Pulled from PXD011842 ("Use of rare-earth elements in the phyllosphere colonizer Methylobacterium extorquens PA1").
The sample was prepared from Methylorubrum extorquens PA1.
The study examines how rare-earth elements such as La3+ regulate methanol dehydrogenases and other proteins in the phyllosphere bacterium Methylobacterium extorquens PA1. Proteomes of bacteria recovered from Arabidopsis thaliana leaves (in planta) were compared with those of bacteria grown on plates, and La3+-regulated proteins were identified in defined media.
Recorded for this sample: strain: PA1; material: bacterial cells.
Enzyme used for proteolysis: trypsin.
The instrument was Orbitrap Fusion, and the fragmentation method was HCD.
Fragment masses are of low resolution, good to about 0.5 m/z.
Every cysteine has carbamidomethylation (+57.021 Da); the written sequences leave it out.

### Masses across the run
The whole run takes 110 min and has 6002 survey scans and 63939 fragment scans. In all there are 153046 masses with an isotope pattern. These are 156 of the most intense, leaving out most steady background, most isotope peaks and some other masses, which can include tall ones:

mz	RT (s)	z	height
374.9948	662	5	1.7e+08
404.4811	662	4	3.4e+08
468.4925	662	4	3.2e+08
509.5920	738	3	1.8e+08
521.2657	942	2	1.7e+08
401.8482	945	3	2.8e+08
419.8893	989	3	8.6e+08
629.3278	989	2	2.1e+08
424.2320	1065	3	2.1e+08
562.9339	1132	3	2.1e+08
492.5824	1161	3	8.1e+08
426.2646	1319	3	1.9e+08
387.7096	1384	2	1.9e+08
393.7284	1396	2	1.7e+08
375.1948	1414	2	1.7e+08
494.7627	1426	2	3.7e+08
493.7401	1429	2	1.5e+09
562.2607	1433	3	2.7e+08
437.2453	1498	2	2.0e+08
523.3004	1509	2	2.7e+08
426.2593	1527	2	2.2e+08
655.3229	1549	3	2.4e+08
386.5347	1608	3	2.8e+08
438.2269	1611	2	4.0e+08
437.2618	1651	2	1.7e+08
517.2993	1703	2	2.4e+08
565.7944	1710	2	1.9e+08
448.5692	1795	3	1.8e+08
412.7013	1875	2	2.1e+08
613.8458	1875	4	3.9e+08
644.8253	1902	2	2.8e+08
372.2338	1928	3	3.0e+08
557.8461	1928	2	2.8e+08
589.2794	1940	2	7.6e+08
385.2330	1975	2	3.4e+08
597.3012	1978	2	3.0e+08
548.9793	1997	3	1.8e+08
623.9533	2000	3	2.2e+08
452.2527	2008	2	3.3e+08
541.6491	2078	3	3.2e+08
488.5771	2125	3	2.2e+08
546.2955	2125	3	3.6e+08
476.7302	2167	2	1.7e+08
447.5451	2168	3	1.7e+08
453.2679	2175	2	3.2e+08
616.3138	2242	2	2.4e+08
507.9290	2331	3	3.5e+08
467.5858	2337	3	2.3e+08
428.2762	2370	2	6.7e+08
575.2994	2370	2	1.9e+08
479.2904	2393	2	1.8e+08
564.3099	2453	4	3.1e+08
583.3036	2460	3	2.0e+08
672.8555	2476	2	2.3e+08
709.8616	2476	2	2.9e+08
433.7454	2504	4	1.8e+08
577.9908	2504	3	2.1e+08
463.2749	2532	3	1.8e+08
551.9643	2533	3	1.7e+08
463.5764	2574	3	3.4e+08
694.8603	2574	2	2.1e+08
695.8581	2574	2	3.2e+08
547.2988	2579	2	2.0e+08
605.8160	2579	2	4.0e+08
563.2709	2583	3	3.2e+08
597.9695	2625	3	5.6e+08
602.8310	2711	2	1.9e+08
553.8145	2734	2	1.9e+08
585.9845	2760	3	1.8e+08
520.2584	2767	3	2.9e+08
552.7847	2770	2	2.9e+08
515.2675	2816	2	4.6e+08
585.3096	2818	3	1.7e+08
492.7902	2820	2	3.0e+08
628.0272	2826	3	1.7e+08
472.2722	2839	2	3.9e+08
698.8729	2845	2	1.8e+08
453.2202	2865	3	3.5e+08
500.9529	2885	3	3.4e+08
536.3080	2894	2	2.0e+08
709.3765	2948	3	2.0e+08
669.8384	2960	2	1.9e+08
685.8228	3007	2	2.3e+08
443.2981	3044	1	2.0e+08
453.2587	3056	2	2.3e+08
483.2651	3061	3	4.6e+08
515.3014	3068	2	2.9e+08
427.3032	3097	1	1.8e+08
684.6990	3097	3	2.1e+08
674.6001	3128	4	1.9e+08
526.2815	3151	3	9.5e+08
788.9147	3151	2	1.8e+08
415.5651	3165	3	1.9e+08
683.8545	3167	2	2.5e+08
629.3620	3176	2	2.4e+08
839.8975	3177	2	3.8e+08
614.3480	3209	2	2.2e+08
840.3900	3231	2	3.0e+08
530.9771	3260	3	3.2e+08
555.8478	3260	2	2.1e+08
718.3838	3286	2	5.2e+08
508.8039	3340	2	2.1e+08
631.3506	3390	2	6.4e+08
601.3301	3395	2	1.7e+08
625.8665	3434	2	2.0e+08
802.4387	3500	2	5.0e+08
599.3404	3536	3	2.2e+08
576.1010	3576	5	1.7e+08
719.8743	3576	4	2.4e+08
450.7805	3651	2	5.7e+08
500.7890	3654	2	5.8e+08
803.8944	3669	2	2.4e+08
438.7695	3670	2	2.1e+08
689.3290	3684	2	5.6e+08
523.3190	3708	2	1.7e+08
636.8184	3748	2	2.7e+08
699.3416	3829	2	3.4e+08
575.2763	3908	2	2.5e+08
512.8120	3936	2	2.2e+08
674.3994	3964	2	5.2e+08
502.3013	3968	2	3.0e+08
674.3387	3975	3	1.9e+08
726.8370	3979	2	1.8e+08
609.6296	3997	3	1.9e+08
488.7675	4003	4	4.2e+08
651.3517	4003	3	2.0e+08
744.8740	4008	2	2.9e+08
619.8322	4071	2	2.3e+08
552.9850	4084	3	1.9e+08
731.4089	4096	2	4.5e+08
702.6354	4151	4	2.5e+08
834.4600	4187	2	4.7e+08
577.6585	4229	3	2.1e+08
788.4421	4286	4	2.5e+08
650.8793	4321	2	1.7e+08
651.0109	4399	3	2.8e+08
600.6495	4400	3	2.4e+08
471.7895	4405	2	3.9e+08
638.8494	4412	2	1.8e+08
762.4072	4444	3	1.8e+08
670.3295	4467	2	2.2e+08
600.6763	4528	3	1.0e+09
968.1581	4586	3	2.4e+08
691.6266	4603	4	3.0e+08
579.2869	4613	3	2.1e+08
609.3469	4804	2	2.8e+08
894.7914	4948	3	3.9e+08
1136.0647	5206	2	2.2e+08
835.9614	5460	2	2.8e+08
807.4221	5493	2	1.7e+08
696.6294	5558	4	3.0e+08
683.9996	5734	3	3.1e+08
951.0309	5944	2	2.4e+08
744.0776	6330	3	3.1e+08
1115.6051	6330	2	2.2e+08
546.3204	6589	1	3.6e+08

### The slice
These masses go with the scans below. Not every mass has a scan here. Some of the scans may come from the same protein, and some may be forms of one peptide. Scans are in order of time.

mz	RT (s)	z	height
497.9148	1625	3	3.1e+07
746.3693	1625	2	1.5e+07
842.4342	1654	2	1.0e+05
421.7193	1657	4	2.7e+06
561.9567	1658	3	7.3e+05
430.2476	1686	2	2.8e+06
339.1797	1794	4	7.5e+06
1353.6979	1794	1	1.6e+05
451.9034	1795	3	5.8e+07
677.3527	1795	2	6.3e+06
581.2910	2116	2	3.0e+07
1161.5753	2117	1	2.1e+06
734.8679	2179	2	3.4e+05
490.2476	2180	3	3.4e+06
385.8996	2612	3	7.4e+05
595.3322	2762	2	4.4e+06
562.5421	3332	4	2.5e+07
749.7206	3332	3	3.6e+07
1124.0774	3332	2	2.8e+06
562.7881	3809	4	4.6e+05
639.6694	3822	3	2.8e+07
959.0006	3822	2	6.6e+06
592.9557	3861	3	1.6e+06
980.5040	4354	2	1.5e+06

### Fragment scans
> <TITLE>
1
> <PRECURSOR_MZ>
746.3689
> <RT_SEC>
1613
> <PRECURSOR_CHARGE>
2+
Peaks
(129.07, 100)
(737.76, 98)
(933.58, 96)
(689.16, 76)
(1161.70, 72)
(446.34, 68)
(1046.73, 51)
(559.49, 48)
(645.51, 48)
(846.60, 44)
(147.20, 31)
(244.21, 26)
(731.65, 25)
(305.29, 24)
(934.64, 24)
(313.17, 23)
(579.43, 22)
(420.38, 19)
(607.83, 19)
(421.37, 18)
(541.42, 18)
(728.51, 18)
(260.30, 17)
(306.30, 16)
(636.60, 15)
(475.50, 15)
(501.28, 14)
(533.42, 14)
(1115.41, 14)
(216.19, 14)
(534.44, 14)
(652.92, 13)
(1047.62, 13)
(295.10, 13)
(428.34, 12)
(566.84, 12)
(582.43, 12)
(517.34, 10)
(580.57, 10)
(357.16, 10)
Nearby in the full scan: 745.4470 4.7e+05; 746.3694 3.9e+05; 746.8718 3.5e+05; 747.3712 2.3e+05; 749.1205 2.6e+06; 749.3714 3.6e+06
Peptide call: DSKDLSDANANTLK
Confidence in the match: near certain, 99%
Protein: ATP synthase subunit alpha (atpA, A9W2R3, Methylorubrum extorquens)
Ion assignments:
| m/z | ion |
|---|---|
| 147.20 | y1 |
| 260.30 | y2 |
| 313.17 | b3-H2O |
| 428.34 | b4-H2O |
| 446.34 | b4 |
| 475.50 | y4 |
| 541.42 | b5-H2O |
| 559.49 | b5 |
| 636.60 | y12-H2O²⁺ |
| 645.51 | y12²⁺ |
| 689.16 | y13²⁺ |
| 731.65 | y7 |
| 737.76 | prec-H2O²⁺ |
| 846.60 | y8 |
| 933.58 | y9 |
| 934.64 | y9 13C |
| 1046.73 | y10 |
| 1047.62 | y10 13C |
| 1161.70 | y11 |

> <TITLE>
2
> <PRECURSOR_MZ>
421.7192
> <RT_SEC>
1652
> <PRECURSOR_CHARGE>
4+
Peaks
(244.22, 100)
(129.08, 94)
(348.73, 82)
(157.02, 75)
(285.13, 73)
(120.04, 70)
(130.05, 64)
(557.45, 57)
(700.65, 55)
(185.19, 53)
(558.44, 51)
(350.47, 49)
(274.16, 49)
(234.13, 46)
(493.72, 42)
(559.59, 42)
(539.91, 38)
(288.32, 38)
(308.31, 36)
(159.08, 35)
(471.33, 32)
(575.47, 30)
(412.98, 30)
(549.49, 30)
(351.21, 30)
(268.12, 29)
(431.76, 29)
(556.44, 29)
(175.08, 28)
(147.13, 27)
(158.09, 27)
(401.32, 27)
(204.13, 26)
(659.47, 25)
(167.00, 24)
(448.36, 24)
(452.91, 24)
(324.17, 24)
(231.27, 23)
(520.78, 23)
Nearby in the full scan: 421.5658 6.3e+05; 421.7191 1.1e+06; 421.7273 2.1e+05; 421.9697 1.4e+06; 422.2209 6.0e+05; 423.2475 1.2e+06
Peptide call: SKHQDWLNAVRDSK
Confidence in the match: very likely, 90%
Protein: ATP synthase subunit alpha (atpA, A9W2R3, Methylorubrum extorquens)
Ion assignments:
| m/z | ion |
|---|---|
| 129.08 | y1-H2O |
| 147.13 | y1 |
| 159.08 | W immonium |
| 175.08 | y3²⁺ |
| 234.13 | y2 |
| 448.36 | b7²⁺ |
| 659.47 | b11-H2O²⁺ |

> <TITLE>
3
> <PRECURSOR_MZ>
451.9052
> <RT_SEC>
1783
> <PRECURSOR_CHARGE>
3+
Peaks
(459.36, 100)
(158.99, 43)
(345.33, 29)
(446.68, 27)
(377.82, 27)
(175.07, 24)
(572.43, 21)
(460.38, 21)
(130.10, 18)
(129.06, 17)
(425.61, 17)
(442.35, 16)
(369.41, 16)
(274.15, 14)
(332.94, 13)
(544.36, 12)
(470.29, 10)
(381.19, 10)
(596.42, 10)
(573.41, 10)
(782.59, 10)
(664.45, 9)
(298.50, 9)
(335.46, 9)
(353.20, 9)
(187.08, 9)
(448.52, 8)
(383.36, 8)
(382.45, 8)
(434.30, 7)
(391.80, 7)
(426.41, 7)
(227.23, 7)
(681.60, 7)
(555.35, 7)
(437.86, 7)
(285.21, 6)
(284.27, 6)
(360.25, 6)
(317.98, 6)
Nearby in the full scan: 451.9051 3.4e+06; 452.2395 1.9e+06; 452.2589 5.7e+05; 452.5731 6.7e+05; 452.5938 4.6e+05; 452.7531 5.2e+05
Peptide call: SKHQDWLNAVR
Confidence in the match: near certain, 99%
Protein: ATP synthase subunit alpha (atpA, A9W2R3, Methylorubrum extorquens)
Ion assignments:
| m/z | ion |
|---|---|
| 158.99 | W immonium |
| 175.07 | y1 |
| 274.15 | y2 |
| 345.33 | y3 |
| 353.20 | b3 |
| 391.80 | b6²⁺ |
| 442.35 | y4-NH3 |
| 448.52 | b7²⁺ |
| 459.36 | y4 |
| 460.38 | y4 13C |
| 555.35 | y5-NH3 |
| 572.43 | y5 |
| 573.41 | y5 13C |
| 596.42 | b5 |
| 782.59 | b6 |

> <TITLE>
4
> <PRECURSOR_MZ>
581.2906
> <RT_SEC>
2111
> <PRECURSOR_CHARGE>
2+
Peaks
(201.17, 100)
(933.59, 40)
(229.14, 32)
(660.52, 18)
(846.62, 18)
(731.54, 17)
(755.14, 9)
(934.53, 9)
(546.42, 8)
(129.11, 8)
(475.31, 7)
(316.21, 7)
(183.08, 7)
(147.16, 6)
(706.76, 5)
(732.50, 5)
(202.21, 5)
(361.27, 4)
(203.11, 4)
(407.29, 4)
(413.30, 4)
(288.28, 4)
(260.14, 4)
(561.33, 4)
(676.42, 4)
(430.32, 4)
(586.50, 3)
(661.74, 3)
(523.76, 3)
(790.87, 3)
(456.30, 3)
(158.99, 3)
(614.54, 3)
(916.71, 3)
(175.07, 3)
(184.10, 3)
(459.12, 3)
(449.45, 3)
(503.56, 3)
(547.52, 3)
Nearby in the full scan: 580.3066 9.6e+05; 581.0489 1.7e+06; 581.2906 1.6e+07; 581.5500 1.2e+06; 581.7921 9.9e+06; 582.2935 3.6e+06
Compared with scan 1, this peptide measures about 330.16 Da lighter. The peaks in common include that scan's y1, y2, y4, y7, y8 and y9. Moved by the same mass: scan 1's b5 to 229.14 (b2 here).
Peptide call: DLSDANANTLK
Confidence in the match: near certain, 99%
Protein: ATP synthase subunit alpha (atpA, A9W2R3, Methylorubrum extorquens)
Ion assignments:
| m/z | ion |
|---|---|
| 129.11 | y1-H2O |
| 147.16 | y1 |
| 201.17 | a2 |
| 229.14 | b2 |
| 260.14 | y2 |
| 288.28 | a3 |
| 316.21 | b3 |
| 361.27 | y3 |
| 413.30 | b4-H2O |
| 475.31 | y4 |
| 546.42 | y5 |
| 547.52 | y5 13C |
| 660.52 | y6 |
| 731.54 | y7 |
| 732.50 | y7 13C |
| 846.62 | y8 |
| 933.59 | y9 |
| 934.53 | y9 13C |

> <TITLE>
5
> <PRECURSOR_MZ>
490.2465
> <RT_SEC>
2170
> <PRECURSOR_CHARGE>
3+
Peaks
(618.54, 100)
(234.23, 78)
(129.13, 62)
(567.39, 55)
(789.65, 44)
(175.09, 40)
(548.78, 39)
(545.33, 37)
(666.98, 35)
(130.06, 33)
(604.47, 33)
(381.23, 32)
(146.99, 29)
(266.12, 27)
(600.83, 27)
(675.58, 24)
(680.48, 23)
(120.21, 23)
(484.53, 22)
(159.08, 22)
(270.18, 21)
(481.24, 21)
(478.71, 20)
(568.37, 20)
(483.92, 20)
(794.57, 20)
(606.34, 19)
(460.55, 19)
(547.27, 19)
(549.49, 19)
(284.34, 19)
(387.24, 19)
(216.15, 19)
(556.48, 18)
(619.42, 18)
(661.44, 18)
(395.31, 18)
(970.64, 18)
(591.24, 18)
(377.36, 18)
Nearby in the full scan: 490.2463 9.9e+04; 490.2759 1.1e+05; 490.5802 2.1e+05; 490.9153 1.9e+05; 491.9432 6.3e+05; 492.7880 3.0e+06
Peptide call: HQDWLNAVRDSK
Confidence in the match: near certain, 99%
Protein: ATP synthase subunit alpha (atpA, A9W2R3, Methylorubrum extorquens)
Ion assignments:
| m/z | ion |
|---|---|
| 129.13 | y1-H2O |
| 159.08 | W immonium |
| 234.23 | y2 |
| 266.12 | b2 |
| 284.34 | b4²⁺ |
| 381.23 | b3 |
| 395.31 | y7²⁺ |
| 484.53 | prec-H2O³⁺ |
| 567.39 | b4 |
| 568.37 | b4 13C |
| 604.47 | y5 |
| 618.54 | b10²⁺ |
| 675.58 | y6 |
| 680.48 | b5 |
| 789.65 | y7 |
| 794.57 | b6 |

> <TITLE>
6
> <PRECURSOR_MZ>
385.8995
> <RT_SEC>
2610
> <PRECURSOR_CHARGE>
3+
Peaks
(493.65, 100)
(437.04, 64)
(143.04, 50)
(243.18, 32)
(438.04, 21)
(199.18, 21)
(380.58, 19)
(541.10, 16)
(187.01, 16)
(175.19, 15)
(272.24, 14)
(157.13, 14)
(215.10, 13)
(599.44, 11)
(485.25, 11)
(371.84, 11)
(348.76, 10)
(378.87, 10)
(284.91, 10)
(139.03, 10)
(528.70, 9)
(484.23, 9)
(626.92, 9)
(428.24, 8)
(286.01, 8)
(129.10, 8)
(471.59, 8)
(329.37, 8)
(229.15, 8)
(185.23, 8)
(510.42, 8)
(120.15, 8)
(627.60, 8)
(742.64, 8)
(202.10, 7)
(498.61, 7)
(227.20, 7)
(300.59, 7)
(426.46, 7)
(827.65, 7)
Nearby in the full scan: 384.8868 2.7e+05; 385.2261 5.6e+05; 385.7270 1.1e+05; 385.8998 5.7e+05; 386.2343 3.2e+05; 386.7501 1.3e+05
Peptide call: no reliable match

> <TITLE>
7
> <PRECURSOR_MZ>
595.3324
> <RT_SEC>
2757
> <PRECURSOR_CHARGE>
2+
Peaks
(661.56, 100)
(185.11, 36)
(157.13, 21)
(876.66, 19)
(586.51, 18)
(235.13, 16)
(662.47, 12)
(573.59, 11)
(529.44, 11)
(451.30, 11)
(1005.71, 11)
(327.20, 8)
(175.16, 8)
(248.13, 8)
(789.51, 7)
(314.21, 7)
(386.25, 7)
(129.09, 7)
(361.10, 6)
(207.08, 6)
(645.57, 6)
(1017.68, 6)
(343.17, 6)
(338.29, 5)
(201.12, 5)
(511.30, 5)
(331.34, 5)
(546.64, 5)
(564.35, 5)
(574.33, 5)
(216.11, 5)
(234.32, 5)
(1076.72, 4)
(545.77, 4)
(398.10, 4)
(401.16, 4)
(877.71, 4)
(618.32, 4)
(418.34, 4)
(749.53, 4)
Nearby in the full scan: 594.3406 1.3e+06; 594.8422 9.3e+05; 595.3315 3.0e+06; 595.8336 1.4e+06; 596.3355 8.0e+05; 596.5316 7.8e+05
Peptide call: LAESQPILYR
Confidence in the match: near certain, 99%
Protein: NADH-quinone oxidoreductase subunit L (nuoL, A0A1S1P1H6, Methylorubrum extorquens)
Ion assignments:
| m/z | ion |
|---|---|
| 157.13 | a2 or y1-H2O |
| 175.16 | y1 |
| 185.11 | b2 |
| 314.21 | b3 |
| 331.34 | y5²⁺ |
| 338.29 | y2 |
| 401.16 | b4 |
| 451.30 | y3 |
| 511.30 | b5-H2O |
| 529.44 | b5 |
| 564.35 | y4 |
| 586.51 | prec-H2O²⁺ |
| 661.56 | y5 |
| 662.47 | y5 13C |
| 789.51 | y6 |
| 876.66 | y7 |
| 877.71 | y7 13C |
| 1005.71 | y8 |
| 1076.72 | y9 |

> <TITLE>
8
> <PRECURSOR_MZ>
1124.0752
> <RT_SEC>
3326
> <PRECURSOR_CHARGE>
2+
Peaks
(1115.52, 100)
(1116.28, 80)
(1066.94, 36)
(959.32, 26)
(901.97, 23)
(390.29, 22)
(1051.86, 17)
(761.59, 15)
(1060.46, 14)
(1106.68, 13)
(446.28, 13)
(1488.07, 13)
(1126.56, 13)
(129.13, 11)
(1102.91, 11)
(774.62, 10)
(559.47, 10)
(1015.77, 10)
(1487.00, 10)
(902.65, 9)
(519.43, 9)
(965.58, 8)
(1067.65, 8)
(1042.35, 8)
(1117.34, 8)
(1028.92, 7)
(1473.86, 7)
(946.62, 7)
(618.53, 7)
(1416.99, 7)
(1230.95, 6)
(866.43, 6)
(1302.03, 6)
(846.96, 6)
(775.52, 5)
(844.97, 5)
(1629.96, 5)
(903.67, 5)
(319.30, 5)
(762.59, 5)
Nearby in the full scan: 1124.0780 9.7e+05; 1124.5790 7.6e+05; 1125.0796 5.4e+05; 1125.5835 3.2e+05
Relative to scan 1, this peptide measures about 755.41 Da heavier. Shared peaks include scan 1's b4 and b5. Moved by the same mass, divided by the ion's charge: scan 1's y1 to 902.65 (y9 here), y2 to 1015.77 (y10 here), y4 to 1230.95 (y12 here), y7 to 1487.00 (y15 here), y13²⁺ to 1066.94 (y21²⁺ here).
Peptide call: DSKDLSDANANTLKGVVEATAK
Confidence in the match: near certain, 99%
Protein: ATP synthase subunit alpha (atpA, A9W2R3, Methylorubrum extorquens)
Ion assignments:
| m/z | ion |
|---|---|
| 129.13 | y1-H2O |
| 319.30 | y3 |
| 390.29 | y4 |
| 446.28 | b4 |
| 519.43 | y5 |
| 559.47 | b5 |
| 618.53 | y6 |
| 761.59 | b7 |
| 762.59 | b7 13C |
| 774.62 | y8 |
| 775.52 | y8 13C |
| 844.97 | y17²⁺ |
| 901.97 | y18²⁺ |
| 902.65 | y9 |
| 903.67 | y9 13C |
| 946.62 | b9 |
| 959.32 | y19²⁺ |
| 1015.77 | y10 |
| 1042.35 | b21-H2O²⁺ |
| 1066.94 | y21²⁺ |
| 1115.52 | prec-H2O²⁺ |
| 1230.95 | y12 |
| 1302.03 | y13 |
| 1473.86 | b14 |
| 1487.00 | y15 |
| 1629.96 | b16 |

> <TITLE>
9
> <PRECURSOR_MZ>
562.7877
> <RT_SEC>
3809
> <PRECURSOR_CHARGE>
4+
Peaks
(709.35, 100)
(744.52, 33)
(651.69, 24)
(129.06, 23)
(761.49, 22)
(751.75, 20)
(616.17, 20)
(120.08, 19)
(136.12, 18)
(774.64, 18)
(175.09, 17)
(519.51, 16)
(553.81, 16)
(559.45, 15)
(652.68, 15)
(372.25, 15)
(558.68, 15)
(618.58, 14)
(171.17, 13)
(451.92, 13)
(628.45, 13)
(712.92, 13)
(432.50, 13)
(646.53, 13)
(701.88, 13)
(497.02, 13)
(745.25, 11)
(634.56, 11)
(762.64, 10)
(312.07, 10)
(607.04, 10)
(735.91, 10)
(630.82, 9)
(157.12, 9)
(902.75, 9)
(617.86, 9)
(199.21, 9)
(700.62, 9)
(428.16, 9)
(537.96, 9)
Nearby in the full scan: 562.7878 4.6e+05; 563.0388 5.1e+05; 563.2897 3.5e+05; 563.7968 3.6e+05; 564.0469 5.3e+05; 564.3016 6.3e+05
Relative to scan 8, the neutral mass is about 0.99 Da heavier. Shared peaks include that scan's b5, b7, y5, y6, y8 and y9.
Peptide call: DSKDLSDANAN(+0.98)TLKGVVEATAK
Confidence in the match: likely, 65%
Runners-up: DSKDLSDAN(+0.98)ANTLKGVVEATAK - long shot, 30%
Protein: ATP synthase subunit alpha (atpA, A9W2R3, Methylorubrum extorquens)
Ion assignments (top candidate):
| m/z | ion |
|---|---|
| 451.92 | y9²⁺ |
| 519.51 | y5 |
| 559.45 | b5 |
| 618.58 | y6 |
| 628.45 | b6-H2O |
| 646.53 | b6 |
| 709.35 | y14²⁺ |
| 744.52 | y15²⁺ or b7-NH3 |
| 761.49 | b7 |
| 762.64 | b7 13C |
| 774.64 | y8 |
| 902.75 | y9 |

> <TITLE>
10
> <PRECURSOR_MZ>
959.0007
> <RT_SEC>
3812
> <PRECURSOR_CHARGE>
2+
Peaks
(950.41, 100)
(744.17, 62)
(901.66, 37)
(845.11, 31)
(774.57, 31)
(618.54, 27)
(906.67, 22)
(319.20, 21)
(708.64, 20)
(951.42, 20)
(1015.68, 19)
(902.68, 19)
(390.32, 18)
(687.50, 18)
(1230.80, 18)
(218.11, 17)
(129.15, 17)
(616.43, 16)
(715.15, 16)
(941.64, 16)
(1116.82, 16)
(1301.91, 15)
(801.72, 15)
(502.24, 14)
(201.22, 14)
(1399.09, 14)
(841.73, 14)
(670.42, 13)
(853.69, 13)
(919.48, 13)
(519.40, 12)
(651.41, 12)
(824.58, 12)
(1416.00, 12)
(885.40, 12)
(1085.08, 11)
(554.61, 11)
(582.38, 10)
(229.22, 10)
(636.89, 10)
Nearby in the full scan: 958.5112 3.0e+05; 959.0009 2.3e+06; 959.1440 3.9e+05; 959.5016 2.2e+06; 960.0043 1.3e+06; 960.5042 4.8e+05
Compared with scan 8, the neutral mass is about 330.15 Da lighter. Recurring here: scan 8's y4, y5, y6, y8, y12, y13, y17²⁺ and y18²⁺. Moved by the same mass: that scan's b5 to 229.22 (b2 here), b9 to 616.43 (b6 here).
Peptide call: DLSDANANTLKGVVEATAK
Confidence in the match: near certain, 99%
Protein: ATP synthase subunit alpha (atpA, A9W2R3, Methylorubrum extorquens)
Ion assignments:
| m/z | ion |
|---|---|
| 129.15 | y1-H2O |
| 201.22 | a2 or y2-NH3 |
| 218.11 | y2 |
| 229.22 | b2 |
| 319.20 | y3 |
| 390.32 | y4 |
| 502.24 | b5 |
| 519.40 | y5 |
| 616.43 | b6 |
| 618.54 | y6 |
| 651.41 | y13²⁺ |
| 670.42 | b7-NH3 |
| 687.50 | b7 |
| 708.64 | y14²⁺ |
| 744.17 | y15²⁺ |
| 774.57 | y8 |
| 801.72 | y16²⁺ or b8 |
| 845.11 | y17²⁺ |
| 885.40 | b9-NH3 |
| 901.66 | y18²⁺ |
| 950.41 | prec-H2O²⁺ |
| 1015.68 | y10 or b10 |
| 1116.82 | y11 |
| 1230.80 | y12 |
| 1301.91 | y13 |
| 1399.09 | b14 or y14-NH3 |
| 1416.00 | y14 |

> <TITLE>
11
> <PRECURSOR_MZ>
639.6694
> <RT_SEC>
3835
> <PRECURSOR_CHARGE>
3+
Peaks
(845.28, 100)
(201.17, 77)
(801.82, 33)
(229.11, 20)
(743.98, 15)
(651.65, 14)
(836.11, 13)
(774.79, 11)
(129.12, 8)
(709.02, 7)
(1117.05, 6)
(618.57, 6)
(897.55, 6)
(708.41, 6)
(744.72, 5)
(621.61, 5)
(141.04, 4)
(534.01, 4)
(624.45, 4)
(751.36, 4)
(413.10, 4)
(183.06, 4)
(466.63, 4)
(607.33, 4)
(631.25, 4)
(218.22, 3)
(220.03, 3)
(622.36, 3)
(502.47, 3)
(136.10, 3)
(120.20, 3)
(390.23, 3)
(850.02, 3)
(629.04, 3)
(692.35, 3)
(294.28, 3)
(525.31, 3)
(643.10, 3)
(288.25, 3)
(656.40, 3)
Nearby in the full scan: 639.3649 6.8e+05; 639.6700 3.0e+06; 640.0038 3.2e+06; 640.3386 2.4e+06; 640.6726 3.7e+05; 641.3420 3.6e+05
The same neutral mass as scan 10, at another charge and at about the same time. Shared peaks include that scan's b2, b5, y6, y8, y11, y13²⁺, y15²⁺ and y17²⁺.
Peptide call: DLSDANANTLKGVVEATAK
Confidence in the match: near certain, 99%
Protein: ATP synthase subunit alpha (atpA, A9W2R3, Methylorubrum extorquens)
Ion assignments:
| m/z | ion |
|---|---|
| 201.17 | a2 |
| 229.11 | b2 |
| 502.47 | b5 |
| 618.57 | y6 |
| 651.65 | y13²⁺ |
| 743.98 | y15²⁺ |
| 774.79 | y8 |
| 801.82 | y16²⁺ |
| 836.11 | y17-H2O²⁺ |
| 845.28 | y17²⁺ |
| 1117.05 | y11 |

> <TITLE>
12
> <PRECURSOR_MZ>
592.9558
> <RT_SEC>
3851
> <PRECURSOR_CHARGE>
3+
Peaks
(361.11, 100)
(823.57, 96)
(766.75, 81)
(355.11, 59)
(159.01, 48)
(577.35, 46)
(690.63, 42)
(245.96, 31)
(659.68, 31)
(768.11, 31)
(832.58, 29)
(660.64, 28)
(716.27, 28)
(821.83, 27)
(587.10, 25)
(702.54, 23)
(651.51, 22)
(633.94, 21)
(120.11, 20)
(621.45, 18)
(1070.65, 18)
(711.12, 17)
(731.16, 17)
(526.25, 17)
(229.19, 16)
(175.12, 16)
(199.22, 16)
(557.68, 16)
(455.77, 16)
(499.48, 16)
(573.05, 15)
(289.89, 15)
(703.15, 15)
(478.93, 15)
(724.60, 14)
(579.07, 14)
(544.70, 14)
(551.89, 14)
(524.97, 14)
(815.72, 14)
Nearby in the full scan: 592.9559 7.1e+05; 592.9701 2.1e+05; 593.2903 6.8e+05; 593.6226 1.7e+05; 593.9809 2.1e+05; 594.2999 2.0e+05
Peptide call: MNTLRPGDAMLTDWR
Confidence in the match: near certain, 99%
Protein: MxaR protein, predicted ATPase (mxaR, A0A2N9AKL9, Methylorubrum extorquens)
Ion assignments:
| m/z | ion |
|---|---|
| 159.01 | W immonium |
| 175.12 | y1 |
| 229.19 | b2-NH3 |
| 245.96 | b2 |
| 361.11 | y2 |
| 478.93 | b9²⁺ |
| 544.70 | b10²⁺ |
| 577.35 | y4 |
| 587.10 | prec-H2O³⁺ |
| 651.51 | b12²⁺ |
| 659.68 | y11²⁺ |
| 690.63 | y5 |
| 716.27 | y12²⁺ |
| 766.75 | y13²⁺ |
| 823.57 | y14²⁺ |

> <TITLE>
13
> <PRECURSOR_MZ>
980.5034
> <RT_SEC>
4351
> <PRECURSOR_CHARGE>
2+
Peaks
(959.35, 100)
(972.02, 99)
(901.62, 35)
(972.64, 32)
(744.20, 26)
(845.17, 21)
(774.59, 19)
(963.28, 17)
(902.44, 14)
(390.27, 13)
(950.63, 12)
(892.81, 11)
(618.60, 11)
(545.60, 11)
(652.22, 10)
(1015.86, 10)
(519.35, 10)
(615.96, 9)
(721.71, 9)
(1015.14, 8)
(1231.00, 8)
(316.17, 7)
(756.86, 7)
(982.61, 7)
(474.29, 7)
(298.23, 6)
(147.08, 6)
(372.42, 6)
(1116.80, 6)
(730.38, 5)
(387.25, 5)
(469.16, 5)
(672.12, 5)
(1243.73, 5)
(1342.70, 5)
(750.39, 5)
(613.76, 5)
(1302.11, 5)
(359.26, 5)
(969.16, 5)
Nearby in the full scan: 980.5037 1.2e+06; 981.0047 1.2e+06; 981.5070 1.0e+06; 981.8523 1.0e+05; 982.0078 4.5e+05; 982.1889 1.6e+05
Compared with scan 10, this peptide measures about 43.01 Da heavier. Recurring here: scan 10's y6, y8, y11, y12, y13, y15²⁺, y17²⁺ and y18²⁺. Moved by the same mass: scan 10's b5 to 545.60, b7 to 730.38.
Peptide call: (+43.01)-DLSDANANTLKGVVEATAK
Confidence in the match: very likely, 85%
Protein: ATP synthase subunit alpha (atpA, A9W2R3, Methylorubrum extorquens)
Ion assignments:
| m/z | ion |
|---|---|
| 147.08 | y1 |
| 359.26 | b3 |
| 372.42 | y4-H2O |
| 390.27 | y4 |
| 474.29 | b4 |
| 519.35 | y5 |
| 545.60 | b5 |
| 615.96 | y12²⁺ |
| 618.60 | y6 |
| 672.12 | b13²⁺ |
| 721.71 | b14²⁺ |
| 730.38 | b7 |
| 744.20 | y15²⁺ |
| 774.59 | y8 |
| 845.17 | y17²⁺ |
| 892.81 | y18-H2O²⁺ |
| 901.62 | y18²⁺ |
| 1015.86 | y10 |
| 1116.80 | y11 |
| 1231.00 | y12 |
| 1243.73 | b12 |
| 1302.11 | y13 |
| 1342.70 | b13 |

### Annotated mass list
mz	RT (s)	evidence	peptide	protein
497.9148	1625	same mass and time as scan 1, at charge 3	DSKDLSDANANTLK	atpA
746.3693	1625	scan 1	DSKDLSDANANTLK	atpA
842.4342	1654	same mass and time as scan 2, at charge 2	SKHQDWLNAVRDSK	atpA
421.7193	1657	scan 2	SKHQDWLNAVRDSK	atpA
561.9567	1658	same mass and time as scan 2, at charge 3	SKHQDWLNAVRDSK	atpA
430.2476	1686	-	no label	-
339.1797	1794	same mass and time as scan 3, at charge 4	SKHQDWLNAVR	atpA
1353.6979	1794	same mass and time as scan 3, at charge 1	SKHQDWLNAVR	atpA
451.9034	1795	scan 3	SKHQDWLNAVR	atpA
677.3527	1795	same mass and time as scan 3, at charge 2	SKHQDWLNAVR	atpA
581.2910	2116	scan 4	DLSDANANTLK	atpA
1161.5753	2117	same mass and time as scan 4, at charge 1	DLSDANANTLK	atpA
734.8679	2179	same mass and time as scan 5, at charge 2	HQDWLNAVRDSK	atpA
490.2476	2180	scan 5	HQDWLNAVRDSK	atpA
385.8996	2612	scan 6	no label	-
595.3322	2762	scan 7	LAESQPILYR	nuoL
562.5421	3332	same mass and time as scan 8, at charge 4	DSKDLSDANANTLKGVVEATAK	atpA
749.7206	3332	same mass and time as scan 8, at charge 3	DSKDLSDANANTLKGVVEATAK	atpA
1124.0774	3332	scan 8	DSKDLSDANANTLKGVVEATAK	atpA
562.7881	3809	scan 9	DSKDLSDANAN(+0.98)TLKGVVEATAK (site uncertain)	atpA
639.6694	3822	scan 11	DLSDANANTLKGVVEATAK	atpA
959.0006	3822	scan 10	DLSDANANTLKGVVEATAK	atpA
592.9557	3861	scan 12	MNTLRPGDAMLTDWR	mxaR
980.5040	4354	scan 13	(+43.01)-DLSDANANTLKGVVEATAK	atpA

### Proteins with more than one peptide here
- Scans 1, 2, 3, 4, 5, 8, 9, 10, 11 and 13: 7 peptides of ATP synthase subunit alpha (atpA, A9W2R3, Methylorubrum extorquens). These scans cover residues 474-506 of its 509 residues.